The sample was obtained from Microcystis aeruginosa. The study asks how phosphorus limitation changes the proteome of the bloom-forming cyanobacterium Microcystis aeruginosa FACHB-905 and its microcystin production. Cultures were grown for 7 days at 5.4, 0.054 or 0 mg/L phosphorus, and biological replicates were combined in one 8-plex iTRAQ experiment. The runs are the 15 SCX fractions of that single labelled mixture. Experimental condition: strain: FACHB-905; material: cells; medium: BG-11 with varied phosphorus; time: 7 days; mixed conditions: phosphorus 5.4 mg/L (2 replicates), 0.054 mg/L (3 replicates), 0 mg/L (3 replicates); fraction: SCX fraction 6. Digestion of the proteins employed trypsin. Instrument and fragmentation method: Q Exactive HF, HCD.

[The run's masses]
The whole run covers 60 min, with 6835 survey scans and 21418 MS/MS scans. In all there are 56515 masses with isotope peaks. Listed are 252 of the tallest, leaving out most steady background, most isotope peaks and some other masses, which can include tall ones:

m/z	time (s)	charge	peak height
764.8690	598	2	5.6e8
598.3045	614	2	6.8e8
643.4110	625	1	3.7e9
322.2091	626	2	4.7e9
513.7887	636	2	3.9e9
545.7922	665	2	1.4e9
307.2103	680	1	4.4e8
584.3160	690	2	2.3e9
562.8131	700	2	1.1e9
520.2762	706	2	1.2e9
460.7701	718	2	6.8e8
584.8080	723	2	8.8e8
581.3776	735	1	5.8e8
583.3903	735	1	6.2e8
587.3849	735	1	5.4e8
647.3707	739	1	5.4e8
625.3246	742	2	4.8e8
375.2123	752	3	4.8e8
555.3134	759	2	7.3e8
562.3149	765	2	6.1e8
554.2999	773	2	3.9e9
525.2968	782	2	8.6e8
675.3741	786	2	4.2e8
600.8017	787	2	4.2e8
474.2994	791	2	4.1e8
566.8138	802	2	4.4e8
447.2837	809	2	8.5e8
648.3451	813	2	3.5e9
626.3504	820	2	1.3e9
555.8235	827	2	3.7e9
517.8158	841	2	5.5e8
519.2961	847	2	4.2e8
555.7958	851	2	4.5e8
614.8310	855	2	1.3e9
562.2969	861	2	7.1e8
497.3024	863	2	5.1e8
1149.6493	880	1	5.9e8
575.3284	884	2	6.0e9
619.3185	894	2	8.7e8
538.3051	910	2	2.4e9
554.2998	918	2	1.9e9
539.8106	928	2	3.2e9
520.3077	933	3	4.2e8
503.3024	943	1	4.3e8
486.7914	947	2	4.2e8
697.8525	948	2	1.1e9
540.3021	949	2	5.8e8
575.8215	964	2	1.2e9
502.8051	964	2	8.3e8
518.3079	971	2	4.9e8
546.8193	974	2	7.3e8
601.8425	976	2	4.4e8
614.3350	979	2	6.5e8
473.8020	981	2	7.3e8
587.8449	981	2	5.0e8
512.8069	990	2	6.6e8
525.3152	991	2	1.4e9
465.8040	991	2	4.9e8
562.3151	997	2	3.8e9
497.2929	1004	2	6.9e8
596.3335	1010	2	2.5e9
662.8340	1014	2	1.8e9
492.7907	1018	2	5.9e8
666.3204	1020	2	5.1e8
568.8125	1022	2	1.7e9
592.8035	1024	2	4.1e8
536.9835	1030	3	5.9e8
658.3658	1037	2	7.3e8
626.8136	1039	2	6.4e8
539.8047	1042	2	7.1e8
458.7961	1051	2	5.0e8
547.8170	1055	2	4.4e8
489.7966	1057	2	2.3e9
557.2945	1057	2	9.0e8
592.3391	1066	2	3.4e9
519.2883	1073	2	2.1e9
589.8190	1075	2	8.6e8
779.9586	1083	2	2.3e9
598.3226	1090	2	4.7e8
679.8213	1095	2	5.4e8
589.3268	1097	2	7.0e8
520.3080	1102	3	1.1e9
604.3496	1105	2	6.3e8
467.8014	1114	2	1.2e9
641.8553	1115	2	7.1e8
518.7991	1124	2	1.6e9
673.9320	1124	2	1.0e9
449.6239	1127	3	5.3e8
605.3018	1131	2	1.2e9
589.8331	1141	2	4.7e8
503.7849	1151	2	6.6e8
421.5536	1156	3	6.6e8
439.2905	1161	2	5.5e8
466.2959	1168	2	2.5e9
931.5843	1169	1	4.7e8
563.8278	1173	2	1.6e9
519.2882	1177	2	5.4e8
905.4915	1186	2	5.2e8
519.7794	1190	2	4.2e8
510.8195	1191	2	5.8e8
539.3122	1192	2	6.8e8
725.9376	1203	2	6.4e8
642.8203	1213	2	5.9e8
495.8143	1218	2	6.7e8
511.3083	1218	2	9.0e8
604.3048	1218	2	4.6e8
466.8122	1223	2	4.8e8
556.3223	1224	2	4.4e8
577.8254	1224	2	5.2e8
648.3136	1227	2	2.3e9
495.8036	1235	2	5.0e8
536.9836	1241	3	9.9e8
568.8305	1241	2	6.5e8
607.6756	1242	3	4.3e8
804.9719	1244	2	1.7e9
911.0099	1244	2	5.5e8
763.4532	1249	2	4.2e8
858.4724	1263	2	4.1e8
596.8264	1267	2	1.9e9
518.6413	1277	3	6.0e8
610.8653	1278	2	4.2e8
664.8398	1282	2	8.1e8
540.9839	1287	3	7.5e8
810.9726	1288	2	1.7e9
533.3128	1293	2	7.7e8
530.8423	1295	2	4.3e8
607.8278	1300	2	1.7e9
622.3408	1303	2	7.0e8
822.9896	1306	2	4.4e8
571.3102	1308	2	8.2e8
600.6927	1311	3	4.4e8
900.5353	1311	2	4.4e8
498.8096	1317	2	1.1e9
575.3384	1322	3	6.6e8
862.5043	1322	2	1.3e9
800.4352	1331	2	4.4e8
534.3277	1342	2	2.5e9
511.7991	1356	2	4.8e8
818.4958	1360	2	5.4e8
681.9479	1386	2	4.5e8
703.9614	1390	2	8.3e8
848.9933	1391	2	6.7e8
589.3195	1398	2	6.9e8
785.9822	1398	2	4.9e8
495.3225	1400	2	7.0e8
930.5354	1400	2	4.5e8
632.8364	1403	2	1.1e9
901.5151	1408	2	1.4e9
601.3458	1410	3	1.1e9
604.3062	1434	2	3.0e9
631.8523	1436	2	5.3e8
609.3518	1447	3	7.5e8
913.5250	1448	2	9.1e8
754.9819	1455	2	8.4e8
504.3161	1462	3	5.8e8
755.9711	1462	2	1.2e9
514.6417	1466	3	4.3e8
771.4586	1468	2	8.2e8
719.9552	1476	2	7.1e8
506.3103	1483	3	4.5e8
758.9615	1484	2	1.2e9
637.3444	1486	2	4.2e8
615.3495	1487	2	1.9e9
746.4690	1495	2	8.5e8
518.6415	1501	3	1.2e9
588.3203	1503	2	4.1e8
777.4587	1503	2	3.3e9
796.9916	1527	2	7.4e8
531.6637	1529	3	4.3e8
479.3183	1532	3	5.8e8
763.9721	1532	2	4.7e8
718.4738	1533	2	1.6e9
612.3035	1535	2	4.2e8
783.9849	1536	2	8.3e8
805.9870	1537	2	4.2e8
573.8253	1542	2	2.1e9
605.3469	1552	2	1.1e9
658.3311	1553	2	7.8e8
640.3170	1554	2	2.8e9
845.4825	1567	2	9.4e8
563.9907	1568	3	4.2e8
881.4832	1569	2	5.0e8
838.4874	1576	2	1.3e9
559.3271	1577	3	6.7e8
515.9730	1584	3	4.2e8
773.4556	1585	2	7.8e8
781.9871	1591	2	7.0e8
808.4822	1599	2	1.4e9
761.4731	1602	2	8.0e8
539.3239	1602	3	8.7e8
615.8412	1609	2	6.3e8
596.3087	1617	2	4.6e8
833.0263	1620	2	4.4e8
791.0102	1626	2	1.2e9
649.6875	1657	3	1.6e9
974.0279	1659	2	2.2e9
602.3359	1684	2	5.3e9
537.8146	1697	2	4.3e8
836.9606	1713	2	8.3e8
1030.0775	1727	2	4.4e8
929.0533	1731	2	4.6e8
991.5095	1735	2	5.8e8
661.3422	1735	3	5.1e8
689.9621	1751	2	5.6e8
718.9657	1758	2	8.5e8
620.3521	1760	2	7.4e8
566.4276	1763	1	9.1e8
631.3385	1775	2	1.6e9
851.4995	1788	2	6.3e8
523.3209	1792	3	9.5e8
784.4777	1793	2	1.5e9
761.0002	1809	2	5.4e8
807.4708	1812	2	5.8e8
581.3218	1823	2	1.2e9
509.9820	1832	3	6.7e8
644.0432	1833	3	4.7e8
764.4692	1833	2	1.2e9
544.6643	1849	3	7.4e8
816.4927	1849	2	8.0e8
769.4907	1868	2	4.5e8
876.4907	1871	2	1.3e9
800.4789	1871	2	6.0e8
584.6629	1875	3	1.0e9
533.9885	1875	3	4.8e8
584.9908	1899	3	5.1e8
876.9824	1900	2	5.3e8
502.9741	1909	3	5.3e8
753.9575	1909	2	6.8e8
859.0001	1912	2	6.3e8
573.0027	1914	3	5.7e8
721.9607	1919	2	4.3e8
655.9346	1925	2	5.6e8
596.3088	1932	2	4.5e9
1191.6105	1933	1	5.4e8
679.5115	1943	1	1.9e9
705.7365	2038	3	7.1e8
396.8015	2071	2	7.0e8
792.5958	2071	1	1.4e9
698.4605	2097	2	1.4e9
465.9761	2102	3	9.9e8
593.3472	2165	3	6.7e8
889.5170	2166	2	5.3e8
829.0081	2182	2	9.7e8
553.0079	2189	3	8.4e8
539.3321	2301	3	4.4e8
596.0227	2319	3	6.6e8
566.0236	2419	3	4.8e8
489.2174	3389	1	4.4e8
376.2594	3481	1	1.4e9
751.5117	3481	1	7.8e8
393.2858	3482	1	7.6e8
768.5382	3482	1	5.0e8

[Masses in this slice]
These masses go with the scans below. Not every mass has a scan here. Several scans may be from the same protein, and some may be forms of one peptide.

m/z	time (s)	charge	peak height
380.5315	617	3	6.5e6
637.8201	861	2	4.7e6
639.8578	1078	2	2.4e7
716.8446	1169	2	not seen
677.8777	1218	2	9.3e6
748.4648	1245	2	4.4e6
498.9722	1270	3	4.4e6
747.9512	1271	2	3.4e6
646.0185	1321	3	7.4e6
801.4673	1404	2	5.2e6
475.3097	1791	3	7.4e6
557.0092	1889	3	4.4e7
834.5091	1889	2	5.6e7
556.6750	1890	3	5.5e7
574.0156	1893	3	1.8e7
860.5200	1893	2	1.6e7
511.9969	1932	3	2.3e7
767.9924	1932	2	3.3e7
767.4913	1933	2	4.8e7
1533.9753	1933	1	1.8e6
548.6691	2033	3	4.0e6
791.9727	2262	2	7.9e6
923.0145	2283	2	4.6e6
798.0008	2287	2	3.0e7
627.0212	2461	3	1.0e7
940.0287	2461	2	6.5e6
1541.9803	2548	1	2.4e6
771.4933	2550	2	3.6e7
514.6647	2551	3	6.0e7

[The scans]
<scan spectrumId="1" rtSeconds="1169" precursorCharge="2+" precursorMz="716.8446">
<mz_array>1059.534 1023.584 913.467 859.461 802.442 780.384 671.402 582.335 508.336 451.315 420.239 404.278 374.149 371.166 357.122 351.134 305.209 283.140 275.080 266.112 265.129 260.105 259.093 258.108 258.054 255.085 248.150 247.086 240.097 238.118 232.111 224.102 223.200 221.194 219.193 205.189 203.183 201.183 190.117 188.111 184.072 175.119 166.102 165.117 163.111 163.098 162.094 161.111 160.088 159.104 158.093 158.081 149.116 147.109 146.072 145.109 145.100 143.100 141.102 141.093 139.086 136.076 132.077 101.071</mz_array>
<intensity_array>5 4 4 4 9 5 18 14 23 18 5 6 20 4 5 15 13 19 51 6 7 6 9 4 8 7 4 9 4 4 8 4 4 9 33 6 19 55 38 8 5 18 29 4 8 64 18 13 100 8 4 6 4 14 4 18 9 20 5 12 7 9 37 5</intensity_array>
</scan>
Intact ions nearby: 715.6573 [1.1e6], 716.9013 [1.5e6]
Top candidate: NC(cam)VEQMYGK(itraq8)
Probability correct: 99%
From: DNA topoisomerase 1 (topA, B0JHS3)
Peak labels:
* 101.07 = immonium Q
* 136.08 = immonium Y
* 247.09 = a2
* 258.05 = b2-NH3
* 275.08 = b2
* 305.21 = whole tag
* 357.12 = b3-NH3
* 374.15 = b3
* 451.32 = y1
* 508.34 = y2
* 671.40 = y3
* 802.44 = y4
* 913.47 = y5-NH3
* 1059.53 = y6

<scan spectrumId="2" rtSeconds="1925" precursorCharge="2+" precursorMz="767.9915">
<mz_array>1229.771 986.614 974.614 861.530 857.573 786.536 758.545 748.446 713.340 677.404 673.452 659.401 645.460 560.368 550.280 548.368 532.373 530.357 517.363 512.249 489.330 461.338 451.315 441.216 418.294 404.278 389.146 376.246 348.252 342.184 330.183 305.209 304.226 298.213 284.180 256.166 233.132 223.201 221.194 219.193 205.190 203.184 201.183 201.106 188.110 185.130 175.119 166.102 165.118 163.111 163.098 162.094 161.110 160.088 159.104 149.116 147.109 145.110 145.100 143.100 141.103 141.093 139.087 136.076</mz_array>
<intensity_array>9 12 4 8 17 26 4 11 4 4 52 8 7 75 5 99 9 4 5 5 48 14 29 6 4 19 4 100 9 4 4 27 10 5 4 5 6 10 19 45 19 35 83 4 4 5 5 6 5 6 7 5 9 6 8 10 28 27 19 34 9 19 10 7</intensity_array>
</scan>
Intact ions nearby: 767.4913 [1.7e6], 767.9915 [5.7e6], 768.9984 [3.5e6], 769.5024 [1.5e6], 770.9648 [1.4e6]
Top candidate: (itraq8)-ALALLAEPK(itraq8) isolated at M+1
Probability correct: 99%
From: DNA topoisomerase 1 (topA, B0JHS3)
Peak labels:
* 298.21 = internal LAL
* 305.21 = whole tag
* 348.25 = a1
* 376.25 = b1
* 451.32 = y1
* 461.34 = a2
* 489.33 = b2
* 530.36 = y2-H2O
* 532.37 = a3
* 548.37 = y2
* 560.37 = b3
* 645.46 = a4
* 659.40 = y3-H2O
* 673.45 = b4
* 677.40 = y3
* 748.45 = y4
* 758.55 = a5
* 786.54 = b5
* 857.57 = b6
* 861.53 = y5
* 974.61 = y6
* 986.61 = b7

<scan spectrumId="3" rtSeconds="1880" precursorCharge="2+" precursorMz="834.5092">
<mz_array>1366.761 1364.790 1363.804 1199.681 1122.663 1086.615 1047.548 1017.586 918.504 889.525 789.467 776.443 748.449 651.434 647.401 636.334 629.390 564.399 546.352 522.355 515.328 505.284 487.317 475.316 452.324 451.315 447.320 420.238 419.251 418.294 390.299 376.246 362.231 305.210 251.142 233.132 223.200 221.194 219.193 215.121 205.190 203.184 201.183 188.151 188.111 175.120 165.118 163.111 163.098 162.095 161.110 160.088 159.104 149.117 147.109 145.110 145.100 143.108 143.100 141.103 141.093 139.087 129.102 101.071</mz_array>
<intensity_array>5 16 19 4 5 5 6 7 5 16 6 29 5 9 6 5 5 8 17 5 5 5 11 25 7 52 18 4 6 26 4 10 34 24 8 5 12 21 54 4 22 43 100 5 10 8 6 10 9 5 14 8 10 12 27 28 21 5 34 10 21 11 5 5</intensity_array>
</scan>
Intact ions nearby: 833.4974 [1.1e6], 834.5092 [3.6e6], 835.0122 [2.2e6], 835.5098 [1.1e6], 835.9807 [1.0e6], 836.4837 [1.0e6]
Top candidate: (itraq8)-GLATEIQSLK(itraq8)
Probability correct: 99%
From: Uncharacterized protein (MAE_49570, B0JW36)
Peak labels:
* 101.07 = immonium Q
* 305.21 = whole tag
* 362.23 = b1
* 447.32 = a2
* 451.32 = y1
* 475.32 = b2
* 546.35 = b3
* 564.40 = y2
* 629.39 = b4-H2O
* 647.40 = b4
* 651.43 = y3
* 748.45 = a5
* 776.44 = b5
* 889.53 = b6
* 1017.59 = b7
* 1086.62 = b8-H2O
* 1122.66 = y7
* 1199.68 = b9-H2O

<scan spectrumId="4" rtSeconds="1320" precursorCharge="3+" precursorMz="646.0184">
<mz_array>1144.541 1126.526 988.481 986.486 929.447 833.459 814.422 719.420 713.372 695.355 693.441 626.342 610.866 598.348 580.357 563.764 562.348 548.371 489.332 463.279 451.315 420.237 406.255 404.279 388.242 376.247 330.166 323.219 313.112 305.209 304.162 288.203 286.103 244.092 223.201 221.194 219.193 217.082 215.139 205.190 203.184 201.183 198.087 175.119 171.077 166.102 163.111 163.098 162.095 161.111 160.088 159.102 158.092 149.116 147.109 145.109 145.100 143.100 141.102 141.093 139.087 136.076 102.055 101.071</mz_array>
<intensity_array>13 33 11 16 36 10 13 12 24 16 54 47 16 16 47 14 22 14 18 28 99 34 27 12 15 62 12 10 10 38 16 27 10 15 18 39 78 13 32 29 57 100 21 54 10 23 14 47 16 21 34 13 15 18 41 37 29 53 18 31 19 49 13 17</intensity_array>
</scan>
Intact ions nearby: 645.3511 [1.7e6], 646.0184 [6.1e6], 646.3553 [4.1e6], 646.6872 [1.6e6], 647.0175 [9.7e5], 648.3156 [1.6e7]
Top candidate: (itraq8)-TGYSTDQSVLEK(itraq8)
Probability correct: 99%
From: DNA polymerase I (polA, B0JWF3)
Peak labels:
* 101.07 = immonium Q
* 102.06 = immonium E
* 136.08 = immonium Y
* 305.21 = whole tag
* 388.24 = y4-NH3²⁺
* 406.26 = b1
* 451.32 = y1
* 463.28 = b2
* 562.35 = y2-H2O
* 580.36 = y2
* 598.35 = a3
* 626.34 = b3
* 693.44 = y3
* 713.37 = b4
* 814.42 = b5
* 929.45 = b6
* 1126.53 = b8-H2O
* 1144.54 = b8

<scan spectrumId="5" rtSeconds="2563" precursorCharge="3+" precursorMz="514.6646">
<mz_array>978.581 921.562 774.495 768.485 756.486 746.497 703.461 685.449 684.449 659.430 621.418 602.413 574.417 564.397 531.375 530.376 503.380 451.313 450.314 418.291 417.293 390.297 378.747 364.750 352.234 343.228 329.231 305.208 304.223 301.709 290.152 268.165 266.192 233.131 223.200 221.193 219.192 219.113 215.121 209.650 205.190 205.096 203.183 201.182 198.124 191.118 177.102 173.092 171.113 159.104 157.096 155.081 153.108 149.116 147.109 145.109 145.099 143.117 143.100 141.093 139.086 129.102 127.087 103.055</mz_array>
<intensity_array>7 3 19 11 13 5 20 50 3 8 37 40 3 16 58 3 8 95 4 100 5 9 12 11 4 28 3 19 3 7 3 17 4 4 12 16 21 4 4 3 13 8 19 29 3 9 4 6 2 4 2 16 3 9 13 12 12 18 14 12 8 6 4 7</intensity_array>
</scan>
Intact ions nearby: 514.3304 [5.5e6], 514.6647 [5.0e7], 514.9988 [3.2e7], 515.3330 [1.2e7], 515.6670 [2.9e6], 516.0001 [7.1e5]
Top candidate: (itraq8)-LLATAFGIK(itraq8)
Probability correct: 99%
From: Phosphofructokinase (MAE_38160, B0JPR4)
Peak labels:
* 155.08 = internal AT-H2O
* 173.09 = internal AT
* 177.10 = internal FG-CO
* 191.12 = internal AF-CO
* 205.10 = internal FG
* 219.11 = internal AF
* 305.21 = whole tag
* 390.30 = a1
* 418.29 = b1
* 451.31 = y1
* 503.38 = a2
* 531.38 = b2
* 564.40 = y2
* 574.42 = a3
* 602.41 = b3
* 621.42 = y3
* 685.45 = b4-H2O
* 703.46 = b4
* 746.50 = a5
* 756.49 = b5-H2O
* 768.49 = y4
* 774.50 = b5
* 921.56 = b6
* 978.58 = b7

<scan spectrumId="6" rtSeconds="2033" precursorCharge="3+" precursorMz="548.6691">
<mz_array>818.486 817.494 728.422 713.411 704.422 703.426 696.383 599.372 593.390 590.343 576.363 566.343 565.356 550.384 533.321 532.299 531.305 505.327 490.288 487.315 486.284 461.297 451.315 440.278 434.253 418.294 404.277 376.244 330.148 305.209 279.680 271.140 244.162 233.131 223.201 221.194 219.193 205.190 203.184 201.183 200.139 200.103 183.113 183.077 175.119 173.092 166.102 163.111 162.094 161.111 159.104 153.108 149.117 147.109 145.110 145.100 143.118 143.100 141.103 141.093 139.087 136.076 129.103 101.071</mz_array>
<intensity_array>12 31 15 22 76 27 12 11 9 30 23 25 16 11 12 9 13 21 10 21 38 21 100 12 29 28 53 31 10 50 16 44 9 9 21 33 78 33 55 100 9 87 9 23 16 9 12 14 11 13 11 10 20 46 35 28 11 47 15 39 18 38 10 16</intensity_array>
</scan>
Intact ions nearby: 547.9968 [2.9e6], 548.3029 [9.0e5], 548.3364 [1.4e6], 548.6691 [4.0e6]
Top candidate: (itraq8)-VTAQLLFDK(itraq8) isolated at M+1
Probability correct: 99%
From: DNA polymerase I (polA, B0JWF3)
Peak labels:
* 101.07 = immonium Q
* 305.21 = whole tag
* 404.28 = b1
* 451.32 = y1
* 487.32 = b2-H2O
* 505.33 = b2
* 566.34 = y2
* 576.36 = b3
* 696.38 = y3-NH3
* 704.42 = b4
* 713.41 = y3

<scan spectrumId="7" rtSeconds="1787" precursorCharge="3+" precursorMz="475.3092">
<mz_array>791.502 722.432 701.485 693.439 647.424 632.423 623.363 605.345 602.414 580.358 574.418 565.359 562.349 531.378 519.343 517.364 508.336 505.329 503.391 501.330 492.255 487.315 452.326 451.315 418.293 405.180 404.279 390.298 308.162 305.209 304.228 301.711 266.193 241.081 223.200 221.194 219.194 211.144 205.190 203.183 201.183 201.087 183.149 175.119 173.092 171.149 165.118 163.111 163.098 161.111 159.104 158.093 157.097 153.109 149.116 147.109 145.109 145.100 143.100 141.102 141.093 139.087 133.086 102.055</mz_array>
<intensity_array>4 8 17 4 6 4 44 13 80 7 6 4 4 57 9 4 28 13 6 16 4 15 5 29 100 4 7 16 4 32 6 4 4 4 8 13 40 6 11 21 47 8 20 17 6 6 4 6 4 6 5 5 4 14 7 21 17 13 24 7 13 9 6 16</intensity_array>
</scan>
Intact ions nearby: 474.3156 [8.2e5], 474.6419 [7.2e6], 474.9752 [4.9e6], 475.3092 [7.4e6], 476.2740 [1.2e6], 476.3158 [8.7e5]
Top candidate: (itraq8)-LTLPLEK(itraq8) isolated at M+2
Probability correct: 80%
Lower-ranked matches: (itraq8)-ITIPRSK(itraq8) isolated at M+1 (confidence 20%)
From: Heat shock protein 40 (dnaJ, B0JV84), if the peptide is right
Peak labels for the leading candidate:
* 102.06 = immonium E
* 305.21 = whole tag
* 390.30 = a1
* 418.29 = b1
* 451.32 = y1
* 501.33 = b2-H2O
* 519.34 = b2
* 562.35 = y2-H2O
* 580.36 = y2
* 632.42 = b3
* 693.44 = y3

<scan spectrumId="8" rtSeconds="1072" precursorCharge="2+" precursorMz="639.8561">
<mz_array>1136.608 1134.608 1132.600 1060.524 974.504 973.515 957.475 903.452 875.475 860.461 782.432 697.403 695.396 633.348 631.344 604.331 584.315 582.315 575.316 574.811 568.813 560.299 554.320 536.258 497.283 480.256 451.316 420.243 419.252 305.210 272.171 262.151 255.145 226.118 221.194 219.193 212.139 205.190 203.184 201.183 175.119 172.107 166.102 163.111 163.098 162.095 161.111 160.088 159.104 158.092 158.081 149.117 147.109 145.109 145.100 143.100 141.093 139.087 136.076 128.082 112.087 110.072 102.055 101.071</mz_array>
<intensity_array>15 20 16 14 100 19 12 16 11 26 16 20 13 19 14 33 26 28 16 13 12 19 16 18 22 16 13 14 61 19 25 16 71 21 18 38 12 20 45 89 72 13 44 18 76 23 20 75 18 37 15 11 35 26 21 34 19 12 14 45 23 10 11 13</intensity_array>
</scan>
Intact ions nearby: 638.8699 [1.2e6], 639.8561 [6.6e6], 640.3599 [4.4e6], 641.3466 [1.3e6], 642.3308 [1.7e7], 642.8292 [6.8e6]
Top candidate: (itraq8)-NYLSPQPR
Probability correct: 99%
From: DNA topoisomerase 1 (topA, B0JHS3)
Peak labels:
* 101.07 = immonium Q
* 112.09 = immonium R-NH3
* 136.08 = immonium Y
* 158.09 = y1-NH3
* 175.12 = y1
* 255.15 = y2-NH3
* 272.17 = y2
* 305.21 = whole tag
* 419.25 = b1
* 480.26 = y4-NH3
* 497.28 = y4
* 554.32 = a2
* 582.32 = b2
* 584.32 = y5
* 631.34 = p-NH3²⁺
* 695.40 = b3
* 697.40 = y6
* 782.43 = b4
* 860.46 = y7

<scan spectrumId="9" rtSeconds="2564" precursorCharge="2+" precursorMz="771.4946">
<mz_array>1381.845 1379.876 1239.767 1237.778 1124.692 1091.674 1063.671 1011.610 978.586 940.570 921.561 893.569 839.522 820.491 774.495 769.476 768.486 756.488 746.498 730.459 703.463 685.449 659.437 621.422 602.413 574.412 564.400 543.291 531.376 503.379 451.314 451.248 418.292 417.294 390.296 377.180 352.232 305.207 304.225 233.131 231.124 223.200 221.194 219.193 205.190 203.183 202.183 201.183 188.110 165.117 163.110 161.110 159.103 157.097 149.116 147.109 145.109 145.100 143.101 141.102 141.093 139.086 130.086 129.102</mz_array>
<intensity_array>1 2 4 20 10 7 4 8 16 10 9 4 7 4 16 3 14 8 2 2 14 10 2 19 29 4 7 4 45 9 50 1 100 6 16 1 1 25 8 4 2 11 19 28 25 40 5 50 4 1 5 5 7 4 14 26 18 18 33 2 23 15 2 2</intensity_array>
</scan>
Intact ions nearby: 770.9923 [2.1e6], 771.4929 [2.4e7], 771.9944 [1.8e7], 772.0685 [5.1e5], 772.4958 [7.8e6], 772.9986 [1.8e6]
The same neutral mass as scan 5, at another charge and at about the same time. The peaks in common include scan 5's b4, b5, b6, b7, y1, y2, y3 and y4.
Top candidate: (itraq8)-LLATAFGIK(itraq8)
Probability correct: 99%
From: Phosphofructokinase (MAE_38160, B0JPR4)
Peak labels:
* 377.18 = internal TAFG
* 390.30 = a1
* 418.29 = b1
* 451.31 = y1
* 503.38 = a2
* 531.38 = b2
* 564.40 = y2
* 574.41 = a3
* 602.41 = b3
* 621.42 = y3
* 685.45 = b4-H2O
* 703.46 = b4
* 746.50 = a5
* 756.49 = b5-H2O
* 768.49 = y4
* 774.50 = b5
* 839.52 = y5
* 893.57 = a6
* 921.56 = b6
* 940.57 = y6
* 978.59 = b7
* 1011.61 = y7
* 1063.67 = a8
* 1091.67 = b8
* 1124.69 = y8

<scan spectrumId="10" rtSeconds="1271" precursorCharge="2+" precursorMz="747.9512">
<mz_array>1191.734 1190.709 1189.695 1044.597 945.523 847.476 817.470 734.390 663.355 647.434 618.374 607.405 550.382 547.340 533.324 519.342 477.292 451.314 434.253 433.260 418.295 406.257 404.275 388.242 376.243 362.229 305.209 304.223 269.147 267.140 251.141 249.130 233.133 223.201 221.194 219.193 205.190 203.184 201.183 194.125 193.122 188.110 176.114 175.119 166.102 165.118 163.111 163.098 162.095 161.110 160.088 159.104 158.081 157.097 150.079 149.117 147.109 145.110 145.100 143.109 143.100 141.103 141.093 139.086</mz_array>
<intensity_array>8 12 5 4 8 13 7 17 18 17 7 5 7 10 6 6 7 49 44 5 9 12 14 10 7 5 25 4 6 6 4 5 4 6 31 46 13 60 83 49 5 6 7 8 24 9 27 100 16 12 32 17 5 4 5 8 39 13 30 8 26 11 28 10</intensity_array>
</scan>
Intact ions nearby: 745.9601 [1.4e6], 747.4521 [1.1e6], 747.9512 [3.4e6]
Top candidate: (itraq8)-EIAQAAGVK(itraq8)
Probability correct: 90%
From: Putative sugar kinase (MAE_27510, B0JJD1)
Peak labels:
* 305.21 = whole tag
* 406.26 = a1
* 434.25 = b1
* 451.31 = y1
* 519.34 = a2
* 547.34 = b2
* 550.38 = y2
* 607.41 = y3
* 618.37 = b3
* 817.47 = b5
* 945.52 = b7
* 1044.60 = b8

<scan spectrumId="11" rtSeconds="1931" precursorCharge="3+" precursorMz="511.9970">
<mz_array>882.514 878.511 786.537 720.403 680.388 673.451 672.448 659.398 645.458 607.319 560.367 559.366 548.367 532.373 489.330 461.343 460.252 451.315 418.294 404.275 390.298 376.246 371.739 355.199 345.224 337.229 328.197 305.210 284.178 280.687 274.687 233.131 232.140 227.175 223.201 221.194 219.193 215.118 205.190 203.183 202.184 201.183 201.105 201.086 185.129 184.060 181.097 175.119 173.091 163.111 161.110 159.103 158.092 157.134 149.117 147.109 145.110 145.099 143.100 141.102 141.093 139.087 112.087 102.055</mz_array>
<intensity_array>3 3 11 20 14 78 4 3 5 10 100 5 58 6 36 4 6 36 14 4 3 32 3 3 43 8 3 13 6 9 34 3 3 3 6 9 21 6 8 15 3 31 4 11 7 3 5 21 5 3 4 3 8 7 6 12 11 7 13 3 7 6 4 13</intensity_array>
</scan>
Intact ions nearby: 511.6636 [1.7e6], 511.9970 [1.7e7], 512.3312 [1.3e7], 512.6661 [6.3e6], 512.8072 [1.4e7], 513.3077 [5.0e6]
Top candidate: (itraq8)-ALALLAEPK(itraq8)
Probability correct: 99%
From: DNA topoisomerase 1 (topA, B0JHS3)
Peak labels:
* 102.06 = immonium E
* 157.13 = internal LA-CO
* 173.09 = internal AE-CO
* 185.13 = internal LA
* 201.09 = internal AE
* 227.18 = internal LL
* 274.69 = y2²⁺
* 305.21 = whole tag
* 376.25 = b1
* 451.32 = y1
* 489.33 = b2
* 532.37 = a3
* 548.37 = y2
* 560.37 = b3
* 645.46 = a4
* 659.40 = y3-H2O
* 673.45 = b4
* 786.54 = b5

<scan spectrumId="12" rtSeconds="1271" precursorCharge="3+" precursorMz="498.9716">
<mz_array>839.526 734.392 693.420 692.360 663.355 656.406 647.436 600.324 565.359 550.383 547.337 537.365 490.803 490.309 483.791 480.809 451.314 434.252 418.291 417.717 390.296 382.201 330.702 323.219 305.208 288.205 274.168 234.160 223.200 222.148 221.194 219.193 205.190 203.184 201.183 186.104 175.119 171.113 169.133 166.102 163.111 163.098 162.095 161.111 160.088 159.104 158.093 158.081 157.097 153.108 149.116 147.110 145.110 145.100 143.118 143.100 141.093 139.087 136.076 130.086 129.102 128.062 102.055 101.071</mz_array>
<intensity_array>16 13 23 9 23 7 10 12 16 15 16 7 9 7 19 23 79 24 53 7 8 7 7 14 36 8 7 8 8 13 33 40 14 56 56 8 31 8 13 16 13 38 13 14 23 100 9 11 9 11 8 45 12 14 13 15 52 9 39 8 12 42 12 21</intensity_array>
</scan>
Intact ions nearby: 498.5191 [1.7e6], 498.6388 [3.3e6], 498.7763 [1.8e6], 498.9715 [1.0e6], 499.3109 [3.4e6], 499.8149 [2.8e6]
Same neutral mass as scan 10, at another charge and at about the same time. Shared peaks include that scan's b1, b2, y1 and y2.
Top candidate: (itraq8)-EIAQAAGVK(itraq8)
Probability correct: 90%
From: Putative sugar kinase (MAE_27510, B0JJD1)
Peak labels:
* 101.07 = immonium Q
* 102.06 = immonium E
* 434.25 = b1
* 451.31 = y1
* 547.34 = b2
* 550.38 = y2

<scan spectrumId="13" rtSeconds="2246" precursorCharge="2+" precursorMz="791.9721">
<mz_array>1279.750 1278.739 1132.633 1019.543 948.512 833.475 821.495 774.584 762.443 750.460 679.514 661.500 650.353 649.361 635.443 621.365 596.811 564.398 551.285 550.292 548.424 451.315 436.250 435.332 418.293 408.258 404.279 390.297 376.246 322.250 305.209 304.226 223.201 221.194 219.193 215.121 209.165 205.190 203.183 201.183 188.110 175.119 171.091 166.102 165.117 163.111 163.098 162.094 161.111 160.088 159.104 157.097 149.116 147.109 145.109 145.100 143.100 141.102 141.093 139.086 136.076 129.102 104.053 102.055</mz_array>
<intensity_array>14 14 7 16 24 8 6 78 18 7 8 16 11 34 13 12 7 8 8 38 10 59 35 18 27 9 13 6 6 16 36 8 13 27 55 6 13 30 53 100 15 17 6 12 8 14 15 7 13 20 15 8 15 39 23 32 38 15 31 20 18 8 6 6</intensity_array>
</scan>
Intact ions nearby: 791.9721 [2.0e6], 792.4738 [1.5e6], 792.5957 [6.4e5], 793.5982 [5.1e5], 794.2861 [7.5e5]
Top candidate: not identified

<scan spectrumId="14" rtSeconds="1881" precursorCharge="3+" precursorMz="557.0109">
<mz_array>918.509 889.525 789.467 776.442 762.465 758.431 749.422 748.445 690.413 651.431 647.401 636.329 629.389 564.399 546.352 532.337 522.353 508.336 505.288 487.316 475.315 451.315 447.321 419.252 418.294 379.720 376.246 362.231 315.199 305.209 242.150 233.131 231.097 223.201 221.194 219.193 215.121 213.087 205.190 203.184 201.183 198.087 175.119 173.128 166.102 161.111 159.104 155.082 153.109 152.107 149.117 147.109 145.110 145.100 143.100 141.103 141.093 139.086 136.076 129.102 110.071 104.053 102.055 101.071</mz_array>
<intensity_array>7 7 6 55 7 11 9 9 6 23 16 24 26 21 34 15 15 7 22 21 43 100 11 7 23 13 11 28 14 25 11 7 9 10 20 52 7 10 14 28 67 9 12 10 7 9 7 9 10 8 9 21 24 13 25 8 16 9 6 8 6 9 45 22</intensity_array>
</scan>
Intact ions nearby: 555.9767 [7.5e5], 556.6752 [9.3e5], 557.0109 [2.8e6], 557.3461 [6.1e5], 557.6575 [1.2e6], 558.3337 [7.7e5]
Top candidate: (itraq8)-GLATEIQSLK(itraq8) isolated at M+1
Probability correct: 99%
From: Uncharacterized protein (MAE_49570, B0JW36)
Peak labels:
* 101.07 = immonium Q
* 102.06 = immonium E
* 305.21 = whole tag
* 362.23 = b1
* 447.32 = a2
* 451.32 = y1
* 475.32 = b2
* 546.35 = b3
* 564.40 = y2
* 629.39 = b4-H2O
* 647.40 = b4
* 651.43 = y3
* 748.45 = a5
* 758.43 = b5-H2O
* 762.47 = y4-NH3
* 776.44 = b5
* 889.53 = b6

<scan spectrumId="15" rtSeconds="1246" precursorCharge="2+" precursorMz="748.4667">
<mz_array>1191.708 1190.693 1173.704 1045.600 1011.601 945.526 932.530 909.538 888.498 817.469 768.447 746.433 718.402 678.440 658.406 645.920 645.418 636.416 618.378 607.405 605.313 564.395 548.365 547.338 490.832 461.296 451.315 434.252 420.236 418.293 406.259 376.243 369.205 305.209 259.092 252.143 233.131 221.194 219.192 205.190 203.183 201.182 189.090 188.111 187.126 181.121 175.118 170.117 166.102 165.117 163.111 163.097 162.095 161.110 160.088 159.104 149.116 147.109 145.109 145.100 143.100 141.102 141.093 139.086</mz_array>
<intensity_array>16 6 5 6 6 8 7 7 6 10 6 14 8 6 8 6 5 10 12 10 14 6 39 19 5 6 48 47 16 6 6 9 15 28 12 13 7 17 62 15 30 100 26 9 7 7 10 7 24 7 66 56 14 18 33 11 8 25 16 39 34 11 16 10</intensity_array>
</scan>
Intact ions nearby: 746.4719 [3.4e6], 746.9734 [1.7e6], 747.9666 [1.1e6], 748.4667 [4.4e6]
Top candidate: (itraq8)-EIAQAAGVK(itraq8) isolated at M+1
Probability correct: 90%
From: Putative sugar kinase (MAE_27510, B0JJD1)
Peak labels:
* 305.21 = whole tag
* 406.26 = a1
* 434.25 = b1
* 451.32 = y1
* 547.34 = b2
* 607.41 = y3
* 618.38 = b3
* 678.44 = y4
* 746.43 = b4
* 817.47 = b5
* 888.50 = b6
* 945.53 = b7

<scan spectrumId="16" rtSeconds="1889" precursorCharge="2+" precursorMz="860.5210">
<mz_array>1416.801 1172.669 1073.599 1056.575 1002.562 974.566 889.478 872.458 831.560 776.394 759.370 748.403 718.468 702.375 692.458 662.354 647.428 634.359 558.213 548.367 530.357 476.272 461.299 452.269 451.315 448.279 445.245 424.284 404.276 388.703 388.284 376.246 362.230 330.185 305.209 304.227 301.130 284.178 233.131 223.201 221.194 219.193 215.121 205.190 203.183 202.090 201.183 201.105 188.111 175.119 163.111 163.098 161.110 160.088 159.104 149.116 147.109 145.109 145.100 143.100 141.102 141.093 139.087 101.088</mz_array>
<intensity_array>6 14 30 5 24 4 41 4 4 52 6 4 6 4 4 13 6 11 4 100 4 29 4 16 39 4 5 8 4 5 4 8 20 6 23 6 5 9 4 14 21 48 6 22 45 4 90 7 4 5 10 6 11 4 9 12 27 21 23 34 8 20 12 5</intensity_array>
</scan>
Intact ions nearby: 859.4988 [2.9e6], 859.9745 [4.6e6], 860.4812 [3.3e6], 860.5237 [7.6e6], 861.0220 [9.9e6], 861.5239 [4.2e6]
Top candidate: (itraq8)-GNWNIIAVPK(itraq8)
Probability correct: 99%
From: Phosphofructokinase (MAE_38160, B0JPR4)
Peak labels:
* 301.13 = internal NW
* 305.21 = whole tag
* 362.23 = b1
* 448.28 = a2
* 451.32 = y1
* 476.27 = b2
* 530.36 = y2-H2O
* 548.37 = y2
* 634.36 = a3
* 647.43 = y3
* 662.35 = b3
* 718.47 = y4
* 748.40 = a4
* 759.37 = b4-NH3
* 776.39 = b4
* 831.56 = y5
* 872.46 = b5-NH3
* 889.48 = b5
* 974.57 = a6
* 1002.56 = b6
* 1056.58 = b7-NH3
* 1073.60 = b7
* 1172.67 = b8

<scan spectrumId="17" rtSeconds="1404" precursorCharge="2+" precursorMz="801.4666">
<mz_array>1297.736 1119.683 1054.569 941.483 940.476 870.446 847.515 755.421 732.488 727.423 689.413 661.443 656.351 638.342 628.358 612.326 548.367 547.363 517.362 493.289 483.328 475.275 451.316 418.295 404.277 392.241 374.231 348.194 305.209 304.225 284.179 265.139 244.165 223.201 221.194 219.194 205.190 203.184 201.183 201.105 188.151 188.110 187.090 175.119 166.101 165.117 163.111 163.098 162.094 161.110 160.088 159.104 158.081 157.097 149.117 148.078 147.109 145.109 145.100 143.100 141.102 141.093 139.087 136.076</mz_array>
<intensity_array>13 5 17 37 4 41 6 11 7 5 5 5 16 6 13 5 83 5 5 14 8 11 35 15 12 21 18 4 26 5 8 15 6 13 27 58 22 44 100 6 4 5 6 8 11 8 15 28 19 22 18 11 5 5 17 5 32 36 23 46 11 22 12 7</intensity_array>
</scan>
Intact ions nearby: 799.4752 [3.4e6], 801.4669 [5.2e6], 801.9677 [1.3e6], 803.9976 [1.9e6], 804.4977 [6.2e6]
Top candidate: (itraq8)-STYVDALPK(itraq8)
Probability correct: 99%
From: DNA polymerase I (polA, B0JWF3)
Peak labels:
* 136.08 = immonium Y
* 305.21 = whole tag
* 392.24 = b1
* 451.32 = y1
* 475.28 = b2-H2O
* 493.29 = b2
* 548.37 = y2
* 628.36 = a3
* 638.34 = b3-H2O
* 656.35 = b3
* 727.42 = a4
* 732.49 = y4
* 755.42 = b4
* 847.52 = y5
* 870.45 = b5
* 941.48 = b6
* 1054.57 = b7

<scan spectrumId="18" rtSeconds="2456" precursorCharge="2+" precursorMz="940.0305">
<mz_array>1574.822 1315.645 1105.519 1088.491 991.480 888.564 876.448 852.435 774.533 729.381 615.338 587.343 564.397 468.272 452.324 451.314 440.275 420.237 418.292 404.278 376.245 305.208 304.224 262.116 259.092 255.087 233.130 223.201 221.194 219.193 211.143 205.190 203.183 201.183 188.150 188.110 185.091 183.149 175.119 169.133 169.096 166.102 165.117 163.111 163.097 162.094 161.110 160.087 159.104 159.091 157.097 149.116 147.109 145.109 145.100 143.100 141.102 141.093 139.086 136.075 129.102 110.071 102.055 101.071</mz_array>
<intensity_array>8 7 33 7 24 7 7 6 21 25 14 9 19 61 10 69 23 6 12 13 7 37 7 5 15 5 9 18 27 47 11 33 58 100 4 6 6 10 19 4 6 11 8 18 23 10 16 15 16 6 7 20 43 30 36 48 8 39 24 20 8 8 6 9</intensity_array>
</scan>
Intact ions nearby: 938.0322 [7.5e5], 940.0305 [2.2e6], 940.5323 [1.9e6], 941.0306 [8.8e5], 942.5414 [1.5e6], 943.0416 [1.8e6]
Top candidate: (itraq8)-YFNFDNPLLK(itraq8)
Probability correct: 99%
From: DNA polymerase I (polA, B0JWF3)
Peak labels:
* 136.08 = immonium Y
* 305.21 = whole tag
* 440.28 = a1
* 451.31 = y1
* 468.27 = b1
* 564.40 = y2
* 587.34 = a2
* 615.34 = b2
* 729.38 = b3
* 774.53 = y4
* 876.45 = b4
* 991.48 = b5
* 1088.49 = b6-NH3
* 1105.52 = b6
* 1315.65 = b8

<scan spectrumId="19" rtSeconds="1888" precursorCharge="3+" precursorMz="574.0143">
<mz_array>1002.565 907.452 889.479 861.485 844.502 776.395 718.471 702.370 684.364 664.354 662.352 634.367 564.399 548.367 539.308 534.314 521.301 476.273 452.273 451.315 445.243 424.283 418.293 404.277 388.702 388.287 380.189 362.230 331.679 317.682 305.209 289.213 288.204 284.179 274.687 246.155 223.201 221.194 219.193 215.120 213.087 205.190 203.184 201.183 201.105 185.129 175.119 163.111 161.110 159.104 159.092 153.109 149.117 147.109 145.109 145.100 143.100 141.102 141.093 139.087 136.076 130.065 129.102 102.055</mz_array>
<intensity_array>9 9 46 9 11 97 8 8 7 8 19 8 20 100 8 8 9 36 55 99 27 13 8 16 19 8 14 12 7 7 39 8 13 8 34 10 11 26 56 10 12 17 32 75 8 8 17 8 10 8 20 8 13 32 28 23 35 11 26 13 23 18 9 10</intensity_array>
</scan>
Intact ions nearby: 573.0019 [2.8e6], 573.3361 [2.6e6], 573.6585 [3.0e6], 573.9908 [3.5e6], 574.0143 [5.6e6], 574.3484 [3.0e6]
The same neutral mass as scan 16, in a different charge state and at about the same time. Recurring here: that scan's b2, b3, b4, b5, b6, y1, y2 and y4.
Top candidate: (itraq8)-GNWNIIAVPK(itraq8)
Probability correct: 99%
From: Phosphofructokinase (MAE_38160, B0JPR4)
Peak labels:
* 159.09 = immonium W
* 274.69 = y2²⁺
* 305.21 = whole tag
* 362.23 = b1
* 451.32 = y1
* 476.27 = b2
* 548.37 = y2
* 662.35 = b3
* 718.47 = y4
* 776.40 = b4
* 861.49 = a5
* 889.48 = b5
* 1002.57 = b6

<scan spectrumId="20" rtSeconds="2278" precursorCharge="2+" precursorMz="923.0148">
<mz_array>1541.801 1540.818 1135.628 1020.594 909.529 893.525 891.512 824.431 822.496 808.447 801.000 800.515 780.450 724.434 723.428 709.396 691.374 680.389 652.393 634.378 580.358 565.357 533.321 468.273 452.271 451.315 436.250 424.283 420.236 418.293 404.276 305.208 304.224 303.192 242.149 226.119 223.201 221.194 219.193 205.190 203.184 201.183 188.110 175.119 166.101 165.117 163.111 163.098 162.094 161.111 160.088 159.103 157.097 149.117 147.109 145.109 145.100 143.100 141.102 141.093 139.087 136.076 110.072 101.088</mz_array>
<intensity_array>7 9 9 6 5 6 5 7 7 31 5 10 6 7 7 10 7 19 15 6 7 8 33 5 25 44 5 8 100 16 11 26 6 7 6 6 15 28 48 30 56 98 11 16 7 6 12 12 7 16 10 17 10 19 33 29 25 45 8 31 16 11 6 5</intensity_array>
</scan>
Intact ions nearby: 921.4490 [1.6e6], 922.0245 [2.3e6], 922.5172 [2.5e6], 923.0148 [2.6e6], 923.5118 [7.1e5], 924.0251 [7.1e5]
Top candidate: (itraq8)-DLFQLVDEEK(itraq8) isolated at M+1
Probability correct: 99%
From: DNA polymerase I (polA, B0JWF3)
Peak labels:
* 420.24 = b1
* 451.32 = y1
* 533.32 = b2
* 580.36 = y2
* 652.39 = a3
* 680.39 = b3
* 709.40 = y3
* 780.45 = a4
* 808.45 = b4
* 824.43 = y4
* 1020.59 = b6
* 1135.63 = b7

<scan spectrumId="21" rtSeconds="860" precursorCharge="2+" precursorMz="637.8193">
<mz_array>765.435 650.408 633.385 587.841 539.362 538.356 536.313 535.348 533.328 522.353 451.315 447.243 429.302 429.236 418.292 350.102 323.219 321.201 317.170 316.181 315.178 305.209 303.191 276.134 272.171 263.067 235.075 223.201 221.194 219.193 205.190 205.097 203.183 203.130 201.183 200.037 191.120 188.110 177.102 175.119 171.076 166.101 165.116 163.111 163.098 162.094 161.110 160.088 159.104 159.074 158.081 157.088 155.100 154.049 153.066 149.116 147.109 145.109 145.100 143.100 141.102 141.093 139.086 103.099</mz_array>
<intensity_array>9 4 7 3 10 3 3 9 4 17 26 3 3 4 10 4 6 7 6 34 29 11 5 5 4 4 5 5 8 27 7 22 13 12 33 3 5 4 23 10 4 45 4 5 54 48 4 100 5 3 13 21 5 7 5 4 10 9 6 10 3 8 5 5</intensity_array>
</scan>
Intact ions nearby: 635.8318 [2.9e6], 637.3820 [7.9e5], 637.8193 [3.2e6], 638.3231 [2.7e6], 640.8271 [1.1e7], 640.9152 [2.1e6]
Top candidate: GFASM(ox)DQAK(itraq8)
Probability correct: 90%
From: Stress-induced bacterial acidophilic repeat motif family protein (MAE_44440, B0JTG3)
Peak labels:
* 177.10 = a2
* 205.10 = b2
* 276.13 = b3
* 305.21 = whole tag
* 451.32 = y1
* 522.35 = y2
* 633.39 = y3-NH3
* 650.41 = y3
* 765.44 = y4

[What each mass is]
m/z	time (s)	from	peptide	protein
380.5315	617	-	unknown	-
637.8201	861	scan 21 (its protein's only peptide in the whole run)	GFASM(ox)DQAK(itraq8)	Stress-induced bacterial acidophilic repeat motif family protein (B0JTG3) (rests on one peptide)
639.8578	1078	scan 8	(itraq8)-NYLSPQPR	topA
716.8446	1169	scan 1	NC(cam)VEQMYGK(itraq8)	topA
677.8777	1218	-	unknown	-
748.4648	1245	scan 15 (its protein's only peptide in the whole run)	(itraq8)-EIAQAAGVK(itraq8) isolated at M+1	Putative sugar kinase (B0JJD1) (rests on one peptide)
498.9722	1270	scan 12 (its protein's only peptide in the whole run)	(itraq8)-EIAQAAGVK(itraq8)	Putative sugar kinase (B0JJD1) (rests on one peptide)
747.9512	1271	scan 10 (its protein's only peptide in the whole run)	(itraq8)-EIAQAAGVK(itraq8)	Putative sugar kinase (B0JJD1) (rests on one peptide)
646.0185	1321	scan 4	(itraq8)-TGYSTDQSVLEK(itraq8)	polA
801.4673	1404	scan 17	(itraq8)-STYVDALPK(itraq8)	polA
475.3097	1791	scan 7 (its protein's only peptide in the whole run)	(itraq8)-LTLPLEK(itraq8) isolated at M+2 (uncertain)	dnaJ, if the peptide is right (rests on one peptide)
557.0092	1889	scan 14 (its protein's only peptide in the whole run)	(itraq8)-GLATEIQSLK(itraq8) isolated at M+1	Uncharacterized protein (B0JW36) (rests on one peptide)
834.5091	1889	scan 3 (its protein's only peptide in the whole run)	(itraq8)-GLATEIQSLK(itraq8)	Uncharacterized protein (B0JW36) (rests on one peptide)
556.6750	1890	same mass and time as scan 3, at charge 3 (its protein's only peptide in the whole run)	(itraq8)-GLATEIQSLK(itraq8)	Uncharacterized protein (B0JW36) (rests on one peptide)
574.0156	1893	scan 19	(itraq8)-GNWNIIAVPK(itraq8)	Phosphofructokinase (B0JPR4)
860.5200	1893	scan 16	(itraq8)-GNWNIIAVPK(itraq8)	Phosphofructokinase (B0JPR4)
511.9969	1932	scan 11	(itraq8)-ALALLAEPK(itraq8)	topA
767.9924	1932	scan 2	(itraq8)-ALALLAEPK(itraq8) isolated at M+1	topA
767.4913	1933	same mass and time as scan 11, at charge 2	(itraq8)-ALALLAEPK(itraq8)	topA
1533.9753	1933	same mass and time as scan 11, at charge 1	(itraq8)-ALALLAEPK(itraq8)	topA
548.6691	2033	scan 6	(itraq8)-VTAQLLFDK(itraq8) isolated at M+1	polA
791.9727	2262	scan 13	unknown	-
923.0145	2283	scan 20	(itraq8)-DLFQLVDEEK(itraq8) isolated at M+1	polA
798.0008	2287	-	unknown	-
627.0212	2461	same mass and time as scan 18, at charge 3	(itraq8)-YFNFDNPLLK(itraq8)	polA
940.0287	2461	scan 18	(itraq8)-YFNFDNPLLK(itraq8)	polA
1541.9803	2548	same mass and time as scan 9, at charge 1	(itraq8)-LLATAFGIK(itraq8)	Phosphofructokinase (B0JPR4)
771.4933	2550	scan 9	(itraq8)-LLATAFGIK(itraq8)	Phosphofructokinase (B0JPR4)
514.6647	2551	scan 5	(itraq8)-LLATAFGIK(itraq8)	Phosphofructokinase (B0JPR4)

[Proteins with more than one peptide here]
- Scans 1, 2, 8 and 11: 3 peptides of DNA topoisomerase 1 (topA, B0JHS3). These scans cover residues 338-354 and 770-778 of its 878 residues.
- Scans 4, 6, 17, 18 and 20: 5 peptides of DNA polymerase I (polA, B0JWF3). These scans cover residues 146-155, 619-630, 652-660, 750-758 and 836-845 of its 956 residues.
- Scans 5, 9, 16 and 19: 2 peptides of Phosphofructokinase (MAE_38160, B0JPR4). These scans cover residues 137-146 and 312-320 of its 402 residues.